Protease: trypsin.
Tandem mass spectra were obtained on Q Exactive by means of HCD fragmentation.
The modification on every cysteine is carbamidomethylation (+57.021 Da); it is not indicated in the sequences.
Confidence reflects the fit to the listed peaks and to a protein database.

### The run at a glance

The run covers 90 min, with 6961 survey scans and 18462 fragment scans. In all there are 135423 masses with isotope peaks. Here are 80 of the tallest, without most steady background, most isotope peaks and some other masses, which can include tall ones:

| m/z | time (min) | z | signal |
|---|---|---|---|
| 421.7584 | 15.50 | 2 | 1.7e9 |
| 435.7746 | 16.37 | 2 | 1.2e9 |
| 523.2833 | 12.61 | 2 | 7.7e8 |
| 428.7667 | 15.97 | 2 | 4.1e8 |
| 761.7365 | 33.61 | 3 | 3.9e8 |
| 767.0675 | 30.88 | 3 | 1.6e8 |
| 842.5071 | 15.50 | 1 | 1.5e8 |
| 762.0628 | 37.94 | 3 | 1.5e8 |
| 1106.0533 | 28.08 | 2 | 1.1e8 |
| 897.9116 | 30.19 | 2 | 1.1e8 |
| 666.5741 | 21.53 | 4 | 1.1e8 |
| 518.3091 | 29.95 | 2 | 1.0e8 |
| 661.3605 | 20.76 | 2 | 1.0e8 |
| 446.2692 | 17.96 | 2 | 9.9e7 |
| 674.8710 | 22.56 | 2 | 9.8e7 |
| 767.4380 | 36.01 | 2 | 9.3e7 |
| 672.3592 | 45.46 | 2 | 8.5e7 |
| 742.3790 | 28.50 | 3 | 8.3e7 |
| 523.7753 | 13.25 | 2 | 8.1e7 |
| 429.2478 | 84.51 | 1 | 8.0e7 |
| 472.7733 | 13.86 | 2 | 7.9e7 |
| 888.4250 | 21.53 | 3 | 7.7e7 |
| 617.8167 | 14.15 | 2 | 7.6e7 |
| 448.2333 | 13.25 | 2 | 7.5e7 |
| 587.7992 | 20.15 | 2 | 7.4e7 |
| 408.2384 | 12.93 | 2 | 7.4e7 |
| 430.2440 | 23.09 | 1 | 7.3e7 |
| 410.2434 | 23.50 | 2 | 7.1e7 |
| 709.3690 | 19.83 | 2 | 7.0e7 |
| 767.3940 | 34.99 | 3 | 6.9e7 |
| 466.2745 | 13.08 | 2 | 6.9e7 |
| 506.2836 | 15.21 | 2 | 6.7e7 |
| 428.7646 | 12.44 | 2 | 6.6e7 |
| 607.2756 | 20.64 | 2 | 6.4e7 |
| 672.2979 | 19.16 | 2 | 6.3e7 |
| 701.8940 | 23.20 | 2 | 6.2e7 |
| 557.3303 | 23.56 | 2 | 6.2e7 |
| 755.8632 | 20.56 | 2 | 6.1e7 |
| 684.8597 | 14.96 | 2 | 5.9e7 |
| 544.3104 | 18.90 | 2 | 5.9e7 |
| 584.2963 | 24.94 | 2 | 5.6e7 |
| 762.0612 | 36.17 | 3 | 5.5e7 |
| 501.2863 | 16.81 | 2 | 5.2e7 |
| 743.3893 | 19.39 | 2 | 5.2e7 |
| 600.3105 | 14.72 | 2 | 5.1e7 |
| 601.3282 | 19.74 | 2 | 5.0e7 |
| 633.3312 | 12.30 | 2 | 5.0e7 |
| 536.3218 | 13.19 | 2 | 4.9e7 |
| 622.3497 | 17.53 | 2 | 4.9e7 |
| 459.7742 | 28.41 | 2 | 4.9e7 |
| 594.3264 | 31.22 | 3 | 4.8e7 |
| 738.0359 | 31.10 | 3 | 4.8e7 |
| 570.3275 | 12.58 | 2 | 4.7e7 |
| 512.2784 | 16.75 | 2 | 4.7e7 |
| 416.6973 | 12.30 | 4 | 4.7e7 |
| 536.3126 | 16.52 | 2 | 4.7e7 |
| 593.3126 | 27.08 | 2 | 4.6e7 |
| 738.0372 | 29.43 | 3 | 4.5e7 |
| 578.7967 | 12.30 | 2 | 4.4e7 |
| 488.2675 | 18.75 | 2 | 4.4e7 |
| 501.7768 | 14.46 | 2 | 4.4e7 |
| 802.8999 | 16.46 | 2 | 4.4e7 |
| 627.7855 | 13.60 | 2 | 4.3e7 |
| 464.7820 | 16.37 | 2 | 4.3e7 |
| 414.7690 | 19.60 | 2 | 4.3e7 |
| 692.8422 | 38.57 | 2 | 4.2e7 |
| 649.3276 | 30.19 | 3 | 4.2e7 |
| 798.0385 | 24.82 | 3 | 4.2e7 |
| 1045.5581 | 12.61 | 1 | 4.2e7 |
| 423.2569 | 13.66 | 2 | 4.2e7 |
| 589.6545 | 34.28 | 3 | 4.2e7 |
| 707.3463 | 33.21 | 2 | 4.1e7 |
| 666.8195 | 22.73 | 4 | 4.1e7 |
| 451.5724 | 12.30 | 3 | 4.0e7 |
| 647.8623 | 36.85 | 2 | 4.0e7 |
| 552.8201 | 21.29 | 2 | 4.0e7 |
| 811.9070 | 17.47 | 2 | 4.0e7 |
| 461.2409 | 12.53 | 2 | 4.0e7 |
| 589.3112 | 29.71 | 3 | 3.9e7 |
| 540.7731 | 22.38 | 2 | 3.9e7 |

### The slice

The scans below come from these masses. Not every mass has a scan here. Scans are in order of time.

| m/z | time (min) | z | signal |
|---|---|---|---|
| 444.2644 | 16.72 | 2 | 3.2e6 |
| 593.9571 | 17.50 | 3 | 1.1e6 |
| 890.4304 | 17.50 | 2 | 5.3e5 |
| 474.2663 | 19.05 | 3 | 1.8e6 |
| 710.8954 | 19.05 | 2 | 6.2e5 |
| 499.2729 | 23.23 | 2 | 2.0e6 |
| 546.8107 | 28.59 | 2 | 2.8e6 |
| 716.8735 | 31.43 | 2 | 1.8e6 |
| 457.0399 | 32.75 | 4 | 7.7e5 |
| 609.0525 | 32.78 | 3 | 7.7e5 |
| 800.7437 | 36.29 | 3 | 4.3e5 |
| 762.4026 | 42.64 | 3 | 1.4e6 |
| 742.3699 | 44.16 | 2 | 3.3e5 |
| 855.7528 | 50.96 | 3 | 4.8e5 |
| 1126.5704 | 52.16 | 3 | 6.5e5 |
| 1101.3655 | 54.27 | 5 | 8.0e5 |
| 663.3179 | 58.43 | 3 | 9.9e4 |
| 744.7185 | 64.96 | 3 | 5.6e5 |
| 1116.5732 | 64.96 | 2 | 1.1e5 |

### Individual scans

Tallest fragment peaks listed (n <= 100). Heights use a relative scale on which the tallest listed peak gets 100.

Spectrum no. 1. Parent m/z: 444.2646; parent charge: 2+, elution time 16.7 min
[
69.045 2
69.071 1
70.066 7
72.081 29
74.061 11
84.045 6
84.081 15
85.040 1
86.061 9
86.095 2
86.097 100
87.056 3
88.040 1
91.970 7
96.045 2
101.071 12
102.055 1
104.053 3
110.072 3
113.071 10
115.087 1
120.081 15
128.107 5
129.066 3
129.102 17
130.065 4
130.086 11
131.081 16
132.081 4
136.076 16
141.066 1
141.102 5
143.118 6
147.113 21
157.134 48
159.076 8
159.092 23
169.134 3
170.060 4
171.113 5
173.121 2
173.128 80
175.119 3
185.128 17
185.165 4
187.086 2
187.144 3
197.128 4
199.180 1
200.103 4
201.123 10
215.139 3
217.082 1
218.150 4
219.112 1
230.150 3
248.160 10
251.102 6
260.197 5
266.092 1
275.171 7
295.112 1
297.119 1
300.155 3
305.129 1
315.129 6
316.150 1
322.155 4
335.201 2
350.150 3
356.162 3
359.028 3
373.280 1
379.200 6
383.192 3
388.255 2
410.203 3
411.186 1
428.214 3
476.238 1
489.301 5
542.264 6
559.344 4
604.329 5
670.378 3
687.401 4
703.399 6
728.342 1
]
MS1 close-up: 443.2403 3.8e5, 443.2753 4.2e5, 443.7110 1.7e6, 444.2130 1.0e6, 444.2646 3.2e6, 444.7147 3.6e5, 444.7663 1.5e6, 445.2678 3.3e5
Peak labels: {"immonium Q-17": 84.045, "immonium K-17": 84.081, "immonium L/I": 86.097, "immonium D": 88.040, "immonium Q": 101.071, "y1-18": 129.102, "y1-17": 130.086, "y1": 147.113, "a2": 173.128, "b2": 201.123, "y2": 260.197, "int. ADI": 300.155, "int. QAD": 315.129, "y6-18(2+)": 335.201, "y3": 373.280, "b4-17": 383.192, "int. IQAD": 428.214, "y5": 559.344, "y6-17": 670.378, "y6": 687.401}
Possible peptides:
#1 SIQADIIK - 60%

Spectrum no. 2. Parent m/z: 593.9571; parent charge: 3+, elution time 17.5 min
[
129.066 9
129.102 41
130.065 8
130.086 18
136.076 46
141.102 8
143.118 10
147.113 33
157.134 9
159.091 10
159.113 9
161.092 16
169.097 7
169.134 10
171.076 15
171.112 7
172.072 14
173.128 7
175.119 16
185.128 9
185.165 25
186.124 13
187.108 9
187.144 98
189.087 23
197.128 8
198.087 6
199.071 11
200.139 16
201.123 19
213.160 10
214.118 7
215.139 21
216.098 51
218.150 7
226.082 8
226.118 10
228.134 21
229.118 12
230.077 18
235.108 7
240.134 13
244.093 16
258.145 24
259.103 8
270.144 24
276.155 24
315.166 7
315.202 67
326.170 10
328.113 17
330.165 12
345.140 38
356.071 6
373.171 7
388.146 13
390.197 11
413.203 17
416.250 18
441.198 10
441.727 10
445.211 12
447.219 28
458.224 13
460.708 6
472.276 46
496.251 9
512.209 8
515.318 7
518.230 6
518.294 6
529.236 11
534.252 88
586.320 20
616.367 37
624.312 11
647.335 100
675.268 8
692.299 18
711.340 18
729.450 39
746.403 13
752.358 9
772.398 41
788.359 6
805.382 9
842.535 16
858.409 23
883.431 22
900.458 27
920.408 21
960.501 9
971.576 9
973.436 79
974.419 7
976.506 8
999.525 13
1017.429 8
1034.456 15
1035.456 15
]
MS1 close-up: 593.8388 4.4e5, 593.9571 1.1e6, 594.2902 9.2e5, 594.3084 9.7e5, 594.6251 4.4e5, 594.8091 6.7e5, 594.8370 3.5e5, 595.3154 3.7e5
Peak labels: {"y1-18": 129.102, "y1-17": 130.086, "immonium Y": 136.076, "y1": 147.113, "b2": 172.072, "y2-18": 258.145, "int. SGN": 259.103, "y2": 276.155, "y6-18(2+)": 315.166, "y3-17": 373.171, "int. SGNE": 388.146, "y3": 390.197, "y4": 447.219, "b8(2+)": 460.708, "b5-17": 512.209, "b5": 529.236, "y5": 534.252, "y6": 647.335, "b6-17": 675.268, "b6": 692.299, "y7": 746.403, "b7-17": 788.359, "b7": 805.382, "b8": 920.408, "b9-17": 1017.429, "b9": 1034.456, "b9 iso1": 1035.456}
Possible peptides:
#1 NGNKDYLDNVISGNEK - 99%

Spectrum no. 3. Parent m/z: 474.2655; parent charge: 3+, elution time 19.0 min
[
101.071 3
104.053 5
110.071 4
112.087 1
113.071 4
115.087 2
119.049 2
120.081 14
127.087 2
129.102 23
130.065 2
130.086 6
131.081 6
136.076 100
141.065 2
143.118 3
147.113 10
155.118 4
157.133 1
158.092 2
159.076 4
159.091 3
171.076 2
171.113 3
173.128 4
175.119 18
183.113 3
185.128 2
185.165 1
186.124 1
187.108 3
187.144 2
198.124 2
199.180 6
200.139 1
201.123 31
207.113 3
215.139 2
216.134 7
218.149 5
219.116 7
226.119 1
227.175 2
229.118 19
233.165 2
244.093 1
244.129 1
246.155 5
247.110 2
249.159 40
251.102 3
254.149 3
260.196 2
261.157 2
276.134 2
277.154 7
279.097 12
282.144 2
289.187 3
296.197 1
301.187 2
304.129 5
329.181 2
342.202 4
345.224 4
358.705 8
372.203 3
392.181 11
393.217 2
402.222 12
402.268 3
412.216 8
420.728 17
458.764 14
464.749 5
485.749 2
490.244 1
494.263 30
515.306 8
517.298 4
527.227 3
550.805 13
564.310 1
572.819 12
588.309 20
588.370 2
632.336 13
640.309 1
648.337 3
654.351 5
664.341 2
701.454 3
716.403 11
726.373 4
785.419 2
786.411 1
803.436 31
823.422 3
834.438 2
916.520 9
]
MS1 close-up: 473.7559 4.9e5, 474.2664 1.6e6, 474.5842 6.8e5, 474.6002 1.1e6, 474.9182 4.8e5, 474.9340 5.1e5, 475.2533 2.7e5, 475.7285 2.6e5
Peak labels: {"immonium Q": 101.071, "immonium R-17": 112.087, "immonium Y": 136.076, "int. VA-28": 143.118, "y1-17": 158.092, "int. VA": 171.113, "int. LS-28": 173.128, "y1": 175.119, "int. LS-18": 183.113, "int. SK-18": 198.124, "int. LL-28": 199.180, "int. LS": 201.123, "int. SK": 216.134, "int. LL": 227.175, "int. DL": 229.118, "int. DQ": 244.093, "int. KD": 244.129, "y2": 246.155, "a2": 249.159, "int. YD-28": 251.102, "b2": 277.154, "int. YD": 279.097, "int. DLL": 342.202, "y3": 345.224, "y6(2+)": 358.705, "b3": 392.181, "y7-18(2+)": 393.217, "y7(2+)": 402.222, "y8(2+)": 458.764, "y9(2+)": 515.306, "y10-17(2+)": 564.310, "y10(2+)": 572.819, "y5": 588.309, "y11(2+)": 654.351, "y6": 716.403, "y7-18": 785.419, "y7-17": 786.411, "y7": 803.436, "y8": 916.520}
Possible peptides:
#1 LYDLLSKDQVAR - 99%

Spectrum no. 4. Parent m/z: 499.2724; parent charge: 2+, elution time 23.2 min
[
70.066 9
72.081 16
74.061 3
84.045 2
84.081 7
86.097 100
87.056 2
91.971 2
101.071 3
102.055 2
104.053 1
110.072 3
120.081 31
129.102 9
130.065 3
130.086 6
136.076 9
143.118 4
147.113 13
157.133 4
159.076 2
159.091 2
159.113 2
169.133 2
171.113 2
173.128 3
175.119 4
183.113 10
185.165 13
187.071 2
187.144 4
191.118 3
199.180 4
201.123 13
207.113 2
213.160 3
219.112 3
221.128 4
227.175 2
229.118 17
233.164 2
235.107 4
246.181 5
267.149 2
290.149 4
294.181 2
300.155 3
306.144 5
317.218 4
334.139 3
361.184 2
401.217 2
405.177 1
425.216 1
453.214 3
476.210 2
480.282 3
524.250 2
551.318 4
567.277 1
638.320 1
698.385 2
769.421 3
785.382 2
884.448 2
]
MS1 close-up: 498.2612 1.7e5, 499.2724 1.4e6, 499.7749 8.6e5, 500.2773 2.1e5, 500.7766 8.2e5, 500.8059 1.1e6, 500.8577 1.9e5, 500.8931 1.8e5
Peak labels: {"immonium V": 72.081, "immonium K-17": 84.081, "immonium L/I": 86.097, "immonium F": 120.081, "y1-18": 129.102, "y1-17": 130.086, "immonium Y": 136.076, "int. AV-28": 143.118, "y1": 147.113, "int. DA-28": 159.076, "int. AV": 171.113, "int. DA": 187.071, "int. AF-28": 191.118, "a2": 201.123, "int. AY-28": 207.113, "int. AF": 219.112, "b2": 229.118, "int. AY": 235.107, "y2": 246.181, "int. AFA": 290.149, "b3": 300.155, "int. AYA": 306.144, "y3": 317.218, "int. DAF": 334.139, "int. DAFA": 405.177, "int. AFAY": 453.214, "y4": 480.282, "y5": 551.318, "y6": 698.385, "y7": 769.421, "y8": 884.448}
Possible peptides:
#1 LDAFAYAVK - 99%

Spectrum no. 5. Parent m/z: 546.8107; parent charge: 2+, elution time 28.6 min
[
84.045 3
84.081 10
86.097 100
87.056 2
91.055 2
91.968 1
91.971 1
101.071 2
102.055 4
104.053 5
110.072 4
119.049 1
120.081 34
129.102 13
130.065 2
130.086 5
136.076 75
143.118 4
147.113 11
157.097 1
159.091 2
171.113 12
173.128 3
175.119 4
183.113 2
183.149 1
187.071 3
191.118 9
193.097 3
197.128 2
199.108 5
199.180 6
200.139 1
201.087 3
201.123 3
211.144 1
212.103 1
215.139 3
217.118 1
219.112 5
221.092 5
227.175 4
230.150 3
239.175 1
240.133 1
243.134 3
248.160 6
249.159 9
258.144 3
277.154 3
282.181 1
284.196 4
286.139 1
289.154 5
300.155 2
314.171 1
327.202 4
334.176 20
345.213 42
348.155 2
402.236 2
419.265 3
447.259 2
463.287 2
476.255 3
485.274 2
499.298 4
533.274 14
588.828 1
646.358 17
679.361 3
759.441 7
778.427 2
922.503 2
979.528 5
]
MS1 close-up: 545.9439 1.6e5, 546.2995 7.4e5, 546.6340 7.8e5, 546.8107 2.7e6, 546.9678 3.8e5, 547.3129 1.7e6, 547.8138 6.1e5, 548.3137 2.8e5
Peak labels: {"immonium K-17": 84.081, "immonium L/I": 86.097, "immonium M": 104.053, "y1-18": 129.102, "y1-17": 130.086, "immonium Y": 136.076, "a2": 143.118, "y1": 147.113, "b2": 171.113, "int. GY-28": 193.097, "int. PT": 199.108, "int. LL-28": 199.180, "int. GY": 221.092, "int. LL": 227.175, "y2-18": 230.150, "y2": 248.160, "int. YL-28": 249.159, "int. YL": 277.154, "int. LLG": 284.196, "y3-18": 327.202, "b3": 334.176, "y3": 345.213, "a4": 419.265, "b4": 447.259, "y4": 476.255, "y5": 533.274, "y6": 646.358, "y7": 759.441, "y8": 922.503, "y9": 979.528}
Possible peptides:
#1 IGYLLGMPTK - 99%

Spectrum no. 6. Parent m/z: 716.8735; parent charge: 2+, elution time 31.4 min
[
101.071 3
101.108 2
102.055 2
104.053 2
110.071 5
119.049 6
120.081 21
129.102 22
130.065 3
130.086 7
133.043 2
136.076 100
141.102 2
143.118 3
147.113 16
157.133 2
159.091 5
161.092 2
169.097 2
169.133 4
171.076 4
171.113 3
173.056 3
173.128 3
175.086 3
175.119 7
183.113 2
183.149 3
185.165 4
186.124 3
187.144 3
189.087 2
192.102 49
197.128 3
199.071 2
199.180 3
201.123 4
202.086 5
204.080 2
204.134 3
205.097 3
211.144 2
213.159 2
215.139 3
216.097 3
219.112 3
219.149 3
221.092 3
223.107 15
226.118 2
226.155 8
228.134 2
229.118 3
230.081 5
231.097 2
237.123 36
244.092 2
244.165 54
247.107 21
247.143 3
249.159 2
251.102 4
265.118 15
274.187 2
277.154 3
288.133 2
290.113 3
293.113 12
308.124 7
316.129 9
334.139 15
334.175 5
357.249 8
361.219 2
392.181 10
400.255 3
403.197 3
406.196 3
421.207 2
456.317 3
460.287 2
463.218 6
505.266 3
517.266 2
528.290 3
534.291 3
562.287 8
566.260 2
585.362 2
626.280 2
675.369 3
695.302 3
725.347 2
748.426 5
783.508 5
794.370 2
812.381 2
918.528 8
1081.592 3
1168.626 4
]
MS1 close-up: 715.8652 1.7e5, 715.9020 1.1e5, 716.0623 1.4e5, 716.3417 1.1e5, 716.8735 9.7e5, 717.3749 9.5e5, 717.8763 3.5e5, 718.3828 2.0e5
Peak labels: {"immonium K": 101.108, "immonium E": 102.055, "y1-18": 129.102, "y1-17": 130.086, "immonium Y": 136.076, "int. GL-28": 143.118, "y1": 147.113, "int. TS-28": 161.092, "int. TS-18": 171.076, "int. GL": 171.113, "int. IP-28": 183.149, "int. VI-28": 185.165, "int. TS": 189.087, "int. EV-28": 201.123, "int. IP": 211.144, "int. VI": 213.159, "int. YG": 221.092, "int. SY-28": 223.107, "y2-18": 226.155, "int. EV": 229.118, "a2": 237.123, "y2": 244.165, "b2-18": 247.107, "int. LY-28": 249.159, "int. SY": 251.102, "b2": 265.118, "int. LY": 277.154, "int. SYG-18": 290.113, "int. YE": 293.113, "int. SYG": 308.124, "b3-18": 334.139, "int. YGL": 334.175, "y3": 357.249, "int. YEV": 392.181, "int. LYE": 406.196, "int. SYGL": 421.207, "y4": 456.317, "int. GLYE": 463.218, "int. LYEV": 505.266, "y5": 585.362, "y6": 748.426, "y8": 918.528, "y9": 1081.592, "y10": 1168.626}
Possible peptides:
#1 YTSYGLYEVIPK - 99%

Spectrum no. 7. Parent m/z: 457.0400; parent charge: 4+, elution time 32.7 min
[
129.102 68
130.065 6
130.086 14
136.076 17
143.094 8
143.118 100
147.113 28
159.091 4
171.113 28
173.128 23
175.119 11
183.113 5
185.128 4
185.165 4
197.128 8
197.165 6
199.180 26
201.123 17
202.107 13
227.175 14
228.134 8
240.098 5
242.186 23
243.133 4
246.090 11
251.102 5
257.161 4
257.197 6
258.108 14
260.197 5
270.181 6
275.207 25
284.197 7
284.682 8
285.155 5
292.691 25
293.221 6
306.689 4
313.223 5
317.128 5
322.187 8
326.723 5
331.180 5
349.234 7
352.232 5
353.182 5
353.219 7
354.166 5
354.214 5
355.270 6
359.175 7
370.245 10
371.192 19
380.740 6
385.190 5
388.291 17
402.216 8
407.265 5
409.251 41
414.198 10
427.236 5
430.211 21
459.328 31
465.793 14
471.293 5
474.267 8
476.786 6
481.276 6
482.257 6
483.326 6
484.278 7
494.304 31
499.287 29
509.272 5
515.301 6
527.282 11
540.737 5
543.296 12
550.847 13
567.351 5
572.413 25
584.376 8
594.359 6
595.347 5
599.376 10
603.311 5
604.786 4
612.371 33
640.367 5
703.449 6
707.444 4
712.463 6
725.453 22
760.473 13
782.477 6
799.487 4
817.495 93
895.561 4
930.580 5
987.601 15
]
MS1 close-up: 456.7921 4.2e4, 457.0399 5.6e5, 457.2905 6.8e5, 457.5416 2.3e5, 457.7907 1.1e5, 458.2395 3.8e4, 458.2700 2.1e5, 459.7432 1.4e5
Peak labels: {"y1-18": 129.102, "y1-17": 130.086, "int. LG-28": 143.118, "y1": 147.113, "int. LG": 171.113, "int. LA": 185.128, "int. IL-28": 199.180, "int. IL": 227.175, "int. GIG": 228.134, "int. QE-18": 240.098, "b2": 242.186, "int. EI": 243.133, "int. GGM": 246.090, "int. KQ": 257.161, "y2-18": 257.197, "int. QE": 258.108, "y2": 275.207, "int. LLG": 284.197, "int. GIGG": 285.155, "b5(2+)": 306.689, "int. ALK": 313.223, "y6(2+)": 352.232, "int. QEI-18": 353.182, "b3-17": 353.219, "int. IGGM": 359.175, "b3": 370.245, "int. QEI": 371.192, "y7(2+)": 380.740, "y3": 388.291, "y8(2+)": 409.251, "y4": 459.328, "y9(2+)": 465.793, "a4": 471.293, "b4-18": 481.276, "b4-17": 482.257, "int. QEIL": 484.278, "y10(2+)": 494.304, "b4": 499.287, "y11(2+)": 550.847, "y5": 572.413, "a5": 584.376, "b5-18": 594.359, "b5-17": 595.347, "b5": 612.371, "y6": 703.449, "b6-18": 707.444, "b6": 725.453, "y7": 760.473, "y8": 817.495, "b8": 895.561, "y9": 930.580, "y10": 987.601}
Possible peptides:
#1 LKQEILLGIGGMLALKK - 99%

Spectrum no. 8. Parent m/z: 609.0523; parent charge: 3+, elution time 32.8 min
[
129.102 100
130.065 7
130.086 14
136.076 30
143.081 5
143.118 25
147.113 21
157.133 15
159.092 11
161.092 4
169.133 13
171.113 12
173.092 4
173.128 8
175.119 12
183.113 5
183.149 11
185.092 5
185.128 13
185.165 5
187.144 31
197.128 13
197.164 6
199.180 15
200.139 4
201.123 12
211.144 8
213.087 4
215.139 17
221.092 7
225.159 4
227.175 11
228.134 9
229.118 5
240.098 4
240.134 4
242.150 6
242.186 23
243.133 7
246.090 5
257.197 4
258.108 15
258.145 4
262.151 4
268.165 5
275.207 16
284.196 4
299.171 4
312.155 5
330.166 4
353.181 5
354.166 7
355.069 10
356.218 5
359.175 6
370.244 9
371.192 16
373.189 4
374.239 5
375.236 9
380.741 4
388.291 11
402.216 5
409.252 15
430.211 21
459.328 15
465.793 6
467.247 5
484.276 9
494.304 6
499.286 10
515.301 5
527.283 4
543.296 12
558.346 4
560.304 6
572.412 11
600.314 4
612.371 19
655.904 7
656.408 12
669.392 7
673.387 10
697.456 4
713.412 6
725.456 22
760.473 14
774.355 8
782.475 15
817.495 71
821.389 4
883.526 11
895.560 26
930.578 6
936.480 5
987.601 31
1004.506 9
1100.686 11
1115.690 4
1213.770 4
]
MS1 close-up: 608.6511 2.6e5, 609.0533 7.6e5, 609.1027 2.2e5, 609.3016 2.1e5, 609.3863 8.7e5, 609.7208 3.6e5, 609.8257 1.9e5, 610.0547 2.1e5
The same neutral mass as scan 7, at another charge and at about the same time. Shared peaks include scan 7's y7, y7(2+), y8, y8(2+), y9, y9(2+), y10 and y10(2+).
Peak labels: {"y1-18": 129.102, "y1-17": 130.086, "y1": 147.113, "b2-17": 225.159, "int. GIG": 228.134, "b2": 242.186, "int. GGM": 246.090, "y2-18": 257.197, "y2": 275.207, "int. LLG": 284.196, "int. QEI-18": 353.181, "int. EIL": 356.218, "int. IGGM": 359.175, "b3": 370.244, "int. QEI": 371.192, "int. GMLA": 373.189, "y7(2+)": 380.741, "y3": 388.291, "y8(2+)": 409.252, "y4": 459.328, "y9(2+)": 465.793, "int. QEIL": 484.276, "y10(2+)": 494.304, "b4": 499.286, "y5": 572.412, "b5": 612.371, "a6": 697.456, "b6": 725.456, "y7": 760.473, "y8": 817.495, "b8": 895.560, "y9": 930.578, "y10": 987.601, "y11": 1100.686, "y12": 1213.770}
Possible peptides:
#1 LKQEILLGIGGMLALKK - 99%

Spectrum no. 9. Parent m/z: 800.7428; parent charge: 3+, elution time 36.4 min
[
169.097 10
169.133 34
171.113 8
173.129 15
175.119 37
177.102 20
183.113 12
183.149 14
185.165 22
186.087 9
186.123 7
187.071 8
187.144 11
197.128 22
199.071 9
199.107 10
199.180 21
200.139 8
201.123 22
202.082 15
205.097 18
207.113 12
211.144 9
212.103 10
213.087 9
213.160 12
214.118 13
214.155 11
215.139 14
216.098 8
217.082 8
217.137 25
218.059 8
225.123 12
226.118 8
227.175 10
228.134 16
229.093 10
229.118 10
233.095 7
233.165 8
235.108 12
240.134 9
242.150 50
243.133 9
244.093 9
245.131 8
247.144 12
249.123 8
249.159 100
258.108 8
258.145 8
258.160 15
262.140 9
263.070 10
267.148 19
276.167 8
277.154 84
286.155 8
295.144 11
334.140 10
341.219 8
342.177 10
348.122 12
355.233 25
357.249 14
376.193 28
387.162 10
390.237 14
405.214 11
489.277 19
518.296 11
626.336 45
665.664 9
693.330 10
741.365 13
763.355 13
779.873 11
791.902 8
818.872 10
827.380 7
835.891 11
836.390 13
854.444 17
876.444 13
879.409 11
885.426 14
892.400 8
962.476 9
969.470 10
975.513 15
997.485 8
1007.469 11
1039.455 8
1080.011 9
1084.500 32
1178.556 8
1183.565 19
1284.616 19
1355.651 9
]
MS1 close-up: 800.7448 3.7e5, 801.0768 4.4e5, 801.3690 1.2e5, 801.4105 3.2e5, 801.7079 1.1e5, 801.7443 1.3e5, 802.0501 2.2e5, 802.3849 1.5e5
Peak labels: {"y1": 175.119, "a2": 249.159, "b2": 277.154, "int. QLV": 341.219, "int. LIQ": 355.233, "y3": 376.193, "int. NSNA": 387.162, "b3": 390.237, "y4": 489.277, "b4": 518.296, "y5": 626.336, "y6": 741.365, "y15-17(2+)": 827.380, "y15(2+)": 835.891, "y15(2+) iso1": 836.390, "y7": 854.444, "y16(2+)": 885.426, "y8": 969.470, "y18-17(2+)": 997.485, "y9": 1084.500, "y10": 1183.565, "y11": 1284.616, "y12": 1355.651}
Possible peptides:
#1 YLIQLVNSNATVDDIDHLSNR - 99%

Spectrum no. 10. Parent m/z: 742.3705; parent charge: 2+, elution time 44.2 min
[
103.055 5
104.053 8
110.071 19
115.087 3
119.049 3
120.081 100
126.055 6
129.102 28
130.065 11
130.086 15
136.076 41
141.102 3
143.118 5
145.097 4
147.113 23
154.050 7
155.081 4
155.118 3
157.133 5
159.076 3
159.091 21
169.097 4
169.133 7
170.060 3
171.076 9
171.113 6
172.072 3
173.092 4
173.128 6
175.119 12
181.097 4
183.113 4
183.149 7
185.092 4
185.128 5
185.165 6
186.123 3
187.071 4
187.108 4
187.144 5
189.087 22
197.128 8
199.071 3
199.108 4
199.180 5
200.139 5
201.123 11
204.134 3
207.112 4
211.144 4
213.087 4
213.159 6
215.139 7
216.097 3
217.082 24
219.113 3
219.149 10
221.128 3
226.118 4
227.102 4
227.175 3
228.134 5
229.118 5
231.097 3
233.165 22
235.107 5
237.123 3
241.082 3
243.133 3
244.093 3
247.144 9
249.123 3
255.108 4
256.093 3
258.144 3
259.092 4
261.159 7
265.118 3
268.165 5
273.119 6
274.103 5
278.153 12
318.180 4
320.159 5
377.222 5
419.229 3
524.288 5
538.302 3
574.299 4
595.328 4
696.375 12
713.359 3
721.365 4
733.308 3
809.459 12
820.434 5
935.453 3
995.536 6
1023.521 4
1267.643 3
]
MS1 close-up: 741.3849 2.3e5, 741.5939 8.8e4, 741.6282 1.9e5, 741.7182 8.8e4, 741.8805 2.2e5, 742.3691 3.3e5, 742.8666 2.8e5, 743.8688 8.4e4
Peak labels: {"immonium M": 104.053, "immonium F": 120.081, "y1-18": 129.102, "y1-17": 130.086, "y1": 147.113, "immonium W": 159.091, "a2": 189.087, "b2-18": 199.071, "b2": 217.082, "int. GNT-18": 255.108, "b3-18": 256.093, "int. GNT": 273.119, "b3": 274.103, "y2": 278.153, "int. AFV": 318.180, "int. TAF": 320.159, "y3": 377.222, "int. TAFV": 419.229, "y4": 524.288, "y5": 595.328, "y6": 696.375, "y7": 809.459, "y8": 995.536, "y11": 1267.643}
Possible peptides:
#1 SEGNTWLTAFVMK - 99%

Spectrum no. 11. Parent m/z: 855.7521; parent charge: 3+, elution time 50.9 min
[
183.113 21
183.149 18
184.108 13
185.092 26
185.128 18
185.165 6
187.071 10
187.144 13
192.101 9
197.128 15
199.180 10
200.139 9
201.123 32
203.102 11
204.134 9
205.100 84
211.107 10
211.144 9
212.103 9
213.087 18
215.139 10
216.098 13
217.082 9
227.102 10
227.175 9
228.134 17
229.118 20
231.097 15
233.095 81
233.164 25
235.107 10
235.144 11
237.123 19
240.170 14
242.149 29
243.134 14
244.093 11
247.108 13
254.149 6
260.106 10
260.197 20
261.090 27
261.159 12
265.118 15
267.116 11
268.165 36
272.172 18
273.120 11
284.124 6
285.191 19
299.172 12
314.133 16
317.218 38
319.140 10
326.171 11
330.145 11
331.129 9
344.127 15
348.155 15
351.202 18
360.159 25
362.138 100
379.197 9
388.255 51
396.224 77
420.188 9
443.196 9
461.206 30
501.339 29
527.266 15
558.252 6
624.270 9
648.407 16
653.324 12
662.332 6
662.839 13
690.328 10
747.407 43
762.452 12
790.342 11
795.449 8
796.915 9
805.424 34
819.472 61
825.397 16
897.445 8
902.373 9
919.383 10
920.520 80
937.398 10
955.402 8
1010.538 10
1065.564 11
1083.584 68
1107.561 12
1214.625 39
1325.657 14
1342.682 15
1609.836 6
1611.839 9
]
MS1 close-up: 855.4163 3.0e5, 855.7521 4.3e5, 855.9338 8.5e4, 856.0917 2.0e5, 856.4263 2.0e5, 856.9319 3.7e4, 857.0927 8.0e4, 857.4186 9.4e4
Peak labels: {"int. TT-18": 185.092, "int. LA": 185.128, "int. EV-28": 201.123, "int. TT": 203.102, "a2": 205.100, "int. EV-18": 211.107, "int. TE-18": 213.087, "int. EP": 227.102, "int. EV": 229.118, "int. TE": 231.097, "b2": 233.095, "int. FL-28": 233.164, "int. YT-28": 237.123, "int. LQ": 242.149, "int. YT-18": 247.108, "int. QM": 260.106, "y2": 260.197, "int. ME": 261.090, "int. FL": 261.159, "int. YT": 265.118, "int. PGL": 268.165, "int. TGN": 273.120, "int. EPG": 284.124, "int. GLQ": 299.172, "y3": 317.218, "int. GNF": 319.140, "b3-18": 344.127, "int. MEV": 360.159, "b3": 362.138, "y4": 388.255, "int. PGLQ": 396.224, "int. TGNF": 420.188, "b4-18": 443.196, "b4": 461.206, "y5": 501.339, "int. PGLQM": 527.266, "b5": 624.270, "y6": 648.407, "y12-18(2+)": 662.839, "int. PGLQMY": 690.328, "y7": 762.452, "y15-17(2+)": 796.915, "y15(2+)": 805.424, "y8": 819.472, "y9": 920.520, "b8-18": 937.398, "b8": 955.402, "y10-18": 1065.564, "y10": 1083.584, "y11": 1214.625, "y12-17": 1325.657, "y12": 1342.682, "y15": 1609.836}
Possible peptides:
#1 TMEVYTTEPGLQMYTGNFLAGIK via the M+1 peak - 99%

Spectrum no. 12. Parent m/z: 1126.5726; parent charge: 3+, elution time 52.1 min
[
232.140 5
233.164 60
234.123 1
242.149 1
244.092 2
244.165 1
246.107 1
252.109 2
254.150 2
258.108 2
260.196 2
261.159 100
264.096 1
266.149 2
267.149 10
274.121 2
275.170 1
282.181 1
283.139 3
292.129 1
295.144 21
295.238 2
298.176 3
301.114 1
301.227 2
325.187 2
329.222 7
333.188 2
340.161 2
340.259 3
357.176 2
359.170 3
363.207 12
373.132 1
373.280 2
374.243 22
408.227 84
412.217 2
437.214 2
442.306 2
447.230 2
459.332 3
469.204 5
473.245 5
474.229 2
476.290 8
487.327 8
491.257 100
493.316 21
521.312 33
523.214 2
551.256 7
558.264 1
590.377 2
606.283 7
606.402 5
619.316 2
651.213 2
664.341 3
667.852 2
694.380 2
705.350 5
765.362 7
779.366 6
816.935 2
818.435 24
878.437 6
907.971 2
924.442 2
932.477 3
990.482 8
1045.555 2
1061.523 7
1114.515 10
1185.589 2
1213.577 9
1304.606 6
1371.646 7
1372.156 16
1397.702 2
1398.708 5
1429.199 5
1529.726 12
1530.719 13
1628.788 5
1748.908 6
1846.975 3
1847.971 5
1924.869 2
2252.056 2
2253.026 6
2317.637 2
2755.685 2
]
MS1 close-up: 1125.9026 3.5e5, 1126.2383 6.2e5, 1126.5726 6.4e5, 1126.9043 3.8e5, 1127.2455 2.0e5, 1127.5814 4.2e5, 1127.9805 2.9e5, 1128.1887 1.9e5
Peak labels: no assignments
Possible peptides: not identified

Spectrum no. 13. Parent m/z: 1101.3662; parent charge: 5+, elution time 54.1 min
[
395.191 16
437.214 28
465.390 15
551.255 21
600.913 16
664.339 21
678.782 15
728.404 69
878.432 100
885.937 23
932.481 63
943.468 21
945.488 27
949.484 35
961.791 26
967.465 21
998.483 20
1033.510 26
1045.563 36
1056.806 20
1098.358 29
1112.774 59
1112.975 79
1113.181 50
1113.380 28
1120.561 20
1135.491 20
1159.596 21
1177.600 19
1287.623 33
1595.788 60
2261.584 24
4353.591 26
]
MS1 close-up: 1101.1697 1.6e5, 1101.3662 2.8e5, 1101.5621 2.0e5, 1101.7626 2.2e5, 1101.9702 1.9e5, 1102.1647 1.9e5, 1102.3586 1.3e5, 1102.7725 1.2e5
Peak labels: no assignments
Possible peptides: unidentified

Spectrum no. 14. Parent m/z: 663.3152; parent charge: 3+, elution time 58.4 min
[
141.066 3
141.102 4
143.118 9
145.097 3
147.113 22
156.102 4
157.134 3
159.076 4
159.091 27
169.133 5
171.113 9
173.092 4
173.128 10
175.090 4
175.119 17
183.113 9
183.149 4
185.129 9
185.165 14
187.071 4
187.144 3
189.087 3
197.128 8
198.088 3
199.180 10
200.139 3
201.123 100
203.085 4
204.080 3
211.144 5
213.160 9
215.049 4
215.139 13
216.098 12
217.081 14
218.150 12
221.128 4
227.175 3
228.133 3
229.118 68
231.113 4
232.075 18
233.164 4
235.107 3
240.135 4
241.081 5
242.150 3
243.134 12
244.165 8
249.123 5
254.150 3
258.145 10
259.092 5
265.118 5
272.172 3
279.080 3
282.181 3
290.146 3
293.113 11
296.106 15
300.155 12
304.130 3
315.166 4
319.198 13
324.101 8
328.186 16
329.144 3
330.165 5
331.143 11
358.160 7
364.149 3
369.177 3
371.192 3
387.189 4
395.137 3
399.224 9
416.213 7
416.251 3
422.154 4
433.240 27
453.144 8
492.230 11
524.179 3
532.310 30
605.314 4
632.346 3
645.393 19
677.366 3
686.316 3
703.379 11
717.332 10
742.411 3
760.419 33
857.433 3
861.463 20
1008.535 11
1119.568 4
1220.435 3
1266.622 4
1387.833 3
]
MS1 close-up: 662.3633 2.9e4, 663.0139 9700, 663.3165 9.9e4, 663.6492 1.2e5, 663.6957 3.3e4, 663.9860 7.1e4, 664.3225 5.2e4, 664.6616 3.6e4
Peak labels: {"int. VA-28": 143.118, "int. TA-28": 145.097, "y1": 147.113, "int. VA": 171.113, "int. TA": 173.092, "int. LV-28": 185.165, "int. TD-28": 189.087, "int. NT-18": 198.088, "y2-18": 200.139, "a2": 201.123, "int. AC-28": 204.080, "int. LV": 213.160, "int. NT": 216.098, "int. TD": 217.081, "y2": 218.150, "int. FT-28": 221.128, "b2": 229.118, "int. FT-18": 231.113, "int. AC": 232.075, "int. EE-18": 241.081, "int. FT": 249.123, "y5-17(2+)": 258.145, "int. EE": 259.092, "int. YE-28": 265.118, "int. YE": 293.113, "int. CY-28": 296.106, "int. VNT": 315.166, "y3": 319.198, "int. CY": 324.101, "b3": 328.186, "int. TDL": 330.165, "int. VAC": 331.143, "int. FTD": 364.149, "int. ACY": 395.137, "b4": 399.224, "y4-17": 416.213, "int. YEE": 422.154, "y4": 433.240, "int. CYE": 453.144, "int. ACYE": 524.179, "y5": 532.310, "y6": 645.393, "y7-18": 742.411, "y7": 760.419, "y8": 861.463, "y9": 1008.535, "y10-18": 1119.568, "y11": 1266.622}
Possible peptides:
#1 DLVACYEEFTDLVNTAK - 99%

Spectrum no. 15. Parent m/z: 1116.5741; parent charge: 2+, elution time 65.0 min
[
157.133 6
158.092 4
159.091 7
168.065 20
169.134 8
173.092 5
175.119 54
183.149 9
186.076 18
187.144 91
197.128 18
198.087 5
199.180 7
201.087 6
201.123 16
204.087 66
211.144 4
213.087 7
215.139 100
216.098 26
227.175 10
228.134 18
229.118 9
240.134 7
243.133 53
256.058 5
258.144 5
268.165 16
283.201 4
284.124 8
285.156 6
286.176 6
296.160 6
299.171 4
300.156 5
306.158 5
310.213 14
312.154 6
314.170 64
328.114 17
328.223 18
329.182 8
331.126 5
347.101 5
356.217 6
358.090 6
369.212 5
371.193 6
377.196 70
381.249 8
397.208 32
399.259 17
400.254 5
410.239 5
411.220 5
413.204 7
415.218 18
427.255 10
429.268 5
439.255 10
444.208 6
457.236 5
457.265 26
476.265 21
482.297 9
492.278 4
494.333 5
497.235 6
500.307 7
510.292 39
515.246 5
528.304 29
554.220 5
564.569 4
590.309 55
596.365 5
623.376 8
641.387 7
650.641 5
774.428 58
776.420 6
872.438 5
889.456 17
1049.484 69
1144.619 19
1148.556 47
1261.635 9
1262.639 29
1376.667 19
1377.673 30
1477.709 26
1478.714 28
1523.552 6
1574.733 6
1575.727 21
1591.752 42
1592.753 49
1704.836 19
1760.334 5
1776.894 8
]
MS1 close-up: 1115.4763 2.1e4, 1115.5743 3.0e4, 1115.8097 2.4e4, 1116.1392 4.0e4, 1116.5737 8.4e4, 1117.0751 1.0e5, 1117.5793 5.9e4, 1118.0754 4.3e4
Peak labels: {"y1-17": 158.092, "int. EA-28": 173.092, "y1": 175.119, "a2": 187.144, "b2-18": 197.128, "int. NT-18": 198.087, "int. IL-28": 199.180, "int. EA": 201.087, "int. DL-28": 201.123, "b2": 215.139, "int. NT": 216.098, "int. IL": 227.175, "int. LN": 228.134, "int. DL": 229.118, "int. LE": 243.133, "int. NVA": 285.156, "int. LEA-18": 296.160, "int. ALN": 299.171, "int. DAI": 300.156, "y2": 306.158, "b3-18": 310.213, "int. LEA": 314.170, "b3": 328.223, "int. LNT": 329.182, "int. NTD": 331.126, "int. CDA": 347.101, "int. ILE": 356.217, "y3": 377.196, "int. ILEA": 427.255, "a4": 429.268, "b4-18": 439.255, "int. LNTD": 444.208, "b4": 457.265, "y4": 476.265, "a5": 500.307, "b5-18": 510.292, "b5": 528.304, "y5": 590.309, "b6-18": 623.376, "b6": 641.387, "y7": 774.428, "y8-17": 872.438, "y8": 889.456, "y9": 1049.484, "y10": 1148.556, "y11": 1261.635, "y12": 1376.667, "y12 iso1": 1377.673, "y13": 1477.709, "y13 iso1": 1478.714, "y14-17": 1574.733, "y14": 1591.752, "y14 iso1": 1592.753, "y15": 1704.836}
Possible peptides:
#1 TILEALNTDLVCDAINVAMR - 99%

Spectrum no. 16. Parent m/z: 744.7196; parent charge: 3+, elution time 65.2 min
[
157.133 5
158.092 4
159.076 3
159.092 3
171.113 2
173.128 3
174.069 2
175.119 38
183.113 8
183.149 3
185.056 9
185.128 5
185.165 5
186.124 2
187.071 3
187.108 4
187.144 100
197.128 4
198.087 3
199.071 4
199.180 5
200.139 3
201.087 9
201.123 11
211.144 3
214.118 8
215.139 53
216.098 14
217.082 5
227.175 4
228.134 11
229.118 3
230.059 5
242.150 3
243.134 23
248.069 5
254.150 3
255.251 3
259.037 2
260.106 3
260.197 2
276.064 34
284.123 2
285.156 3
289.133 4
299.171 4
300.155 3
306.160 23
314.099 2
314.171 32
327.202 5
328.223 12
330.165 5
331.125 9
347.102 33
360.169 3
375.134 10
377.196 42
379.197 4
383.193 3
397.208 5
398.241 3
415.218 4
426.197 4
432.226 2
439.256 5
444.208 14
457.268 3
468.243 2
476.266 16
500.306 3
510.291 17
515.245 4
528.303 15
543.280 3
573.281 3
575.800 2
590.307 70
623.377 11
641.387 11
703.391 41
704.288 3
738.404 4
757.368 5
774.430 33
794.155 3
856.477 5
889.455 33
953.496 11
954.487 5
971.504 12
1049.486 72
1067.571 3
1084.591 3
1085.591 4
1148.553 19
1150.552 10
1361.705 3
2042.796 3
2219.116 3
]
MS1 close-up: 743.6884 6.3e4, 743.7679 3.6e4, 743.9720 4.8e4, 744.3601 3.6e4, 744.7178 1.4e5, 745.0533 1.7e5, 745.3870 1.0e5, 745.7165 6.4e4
The same neutral mass as scan 15, at another charge and at about the same time. Shared peaks include that scan's y2, y3, y4, y5, y7, y8, y9 and y10.
Peak labels: {"int. AL-28": 157.133, "y1-17": 158.092, "int. DA-28": 159.076, "int. VA": 171.113, "y1": 175.119, "int. AL": 185.128, "int. NV-28": 186.124, "int. DA": 187.071, "a2": 187.144, "b2-18": 197.128, "int. NT-18": 198.087, "int. TD-18": 199.071, "int. IL-28": 199.180, "int. LN-28": 200.139, "int. EA": 201.087, "int. DL-28": 201.123, "int. NV": 214.118, "b2": 215.139, "int. NT": 216.098, "int. TD": 217.082, "int. IL": 227.175, "int. LN": 228.134, "int. DL": 229.118, "int. LE": 243.134, "int. CD-28": 248.069, "int. VC": 260.106, "int. CD": 276.064, "int. NVA": 285.156, "y2-17": 289.133, "int. ALN": 299.171, "int. DAI": 300.155, "y2": 306.160, "int. LEA": 314.171, "int. INV": 327.202, "b3": 328.223, "int. TDL": 330.165, "int. NTD": 331.125, "int. CDA": 347.102, "y3-17": 360.169, "int. VCD": 375.134, "y3": 377.196, "int. AINV": 398.241, "b4-18": 439.256, "int. LNTD": 444.208, "b4": 457.268, "y4": 476.266, "a5": 500.306, "b5-18": 510.291, "b5": 528.303, "y5-17": 573.281, "y5": 590.307, "b6-18": 623.377, "b6": 641.387, "y6": 703.391, "b7-17": 738.404, "y7": 774.430, "b8": 856.477, "y8": 889.455, "b9-18": 953.496, "b9": 971.504, "y9": 1049.486, "b10-17": 1067.571, "b10": 1084.591, "b10 iso1": 1085.591, "y10": 1148.553}
Possible peptides:
#1 TILEALNTDLVCDAINVAMR - 99%

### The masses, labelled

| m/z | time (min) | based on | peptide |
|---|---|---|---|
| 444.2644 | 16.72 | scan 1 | SIQADIIK (uncertain) |
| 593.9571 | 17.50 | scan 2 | NGNKDYLDNVISGNEK |
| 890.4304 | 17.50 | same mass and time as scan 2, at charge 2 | NGNKDYLDNVISGNEK |
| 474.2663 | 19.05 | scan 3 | LYDLLSKDQVAR |
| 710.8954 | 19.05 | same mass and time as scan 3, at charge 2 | LYDLLSKDQVAR |
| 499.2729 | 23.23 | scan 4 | LDAFAYAVK |
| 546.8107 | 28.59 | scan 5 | IGYLLGMPTK |
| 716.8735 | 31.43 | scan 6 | YTSYGLYEVIPK |
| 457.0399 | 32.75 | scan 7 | LKQEILLGIGGMLALKK |
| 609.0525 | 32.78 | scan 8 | LKQEILLGIGGMLALKK |
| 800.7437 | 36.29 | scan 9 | YLIQLVNSNATVDDIDHLSNR |
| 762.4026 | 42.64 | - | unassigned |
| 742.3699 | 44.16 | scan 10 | SEGNTWLTAFVMK |
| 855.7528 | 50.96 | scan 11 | TMEVYTTEPGLQMYTGNFLAGIK via the M+1 peak |
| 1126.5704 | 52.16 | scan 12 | unassigned |
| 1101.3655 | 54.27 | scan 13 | unassigned |
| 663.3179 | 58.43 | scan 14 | DLVACYEEFTDLVNTAK |
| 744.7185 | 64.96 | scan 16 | TILEALNTDLVCDAINVAMR |
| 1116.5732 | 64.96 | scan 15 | TILEALNTDLVCDAINVAMR |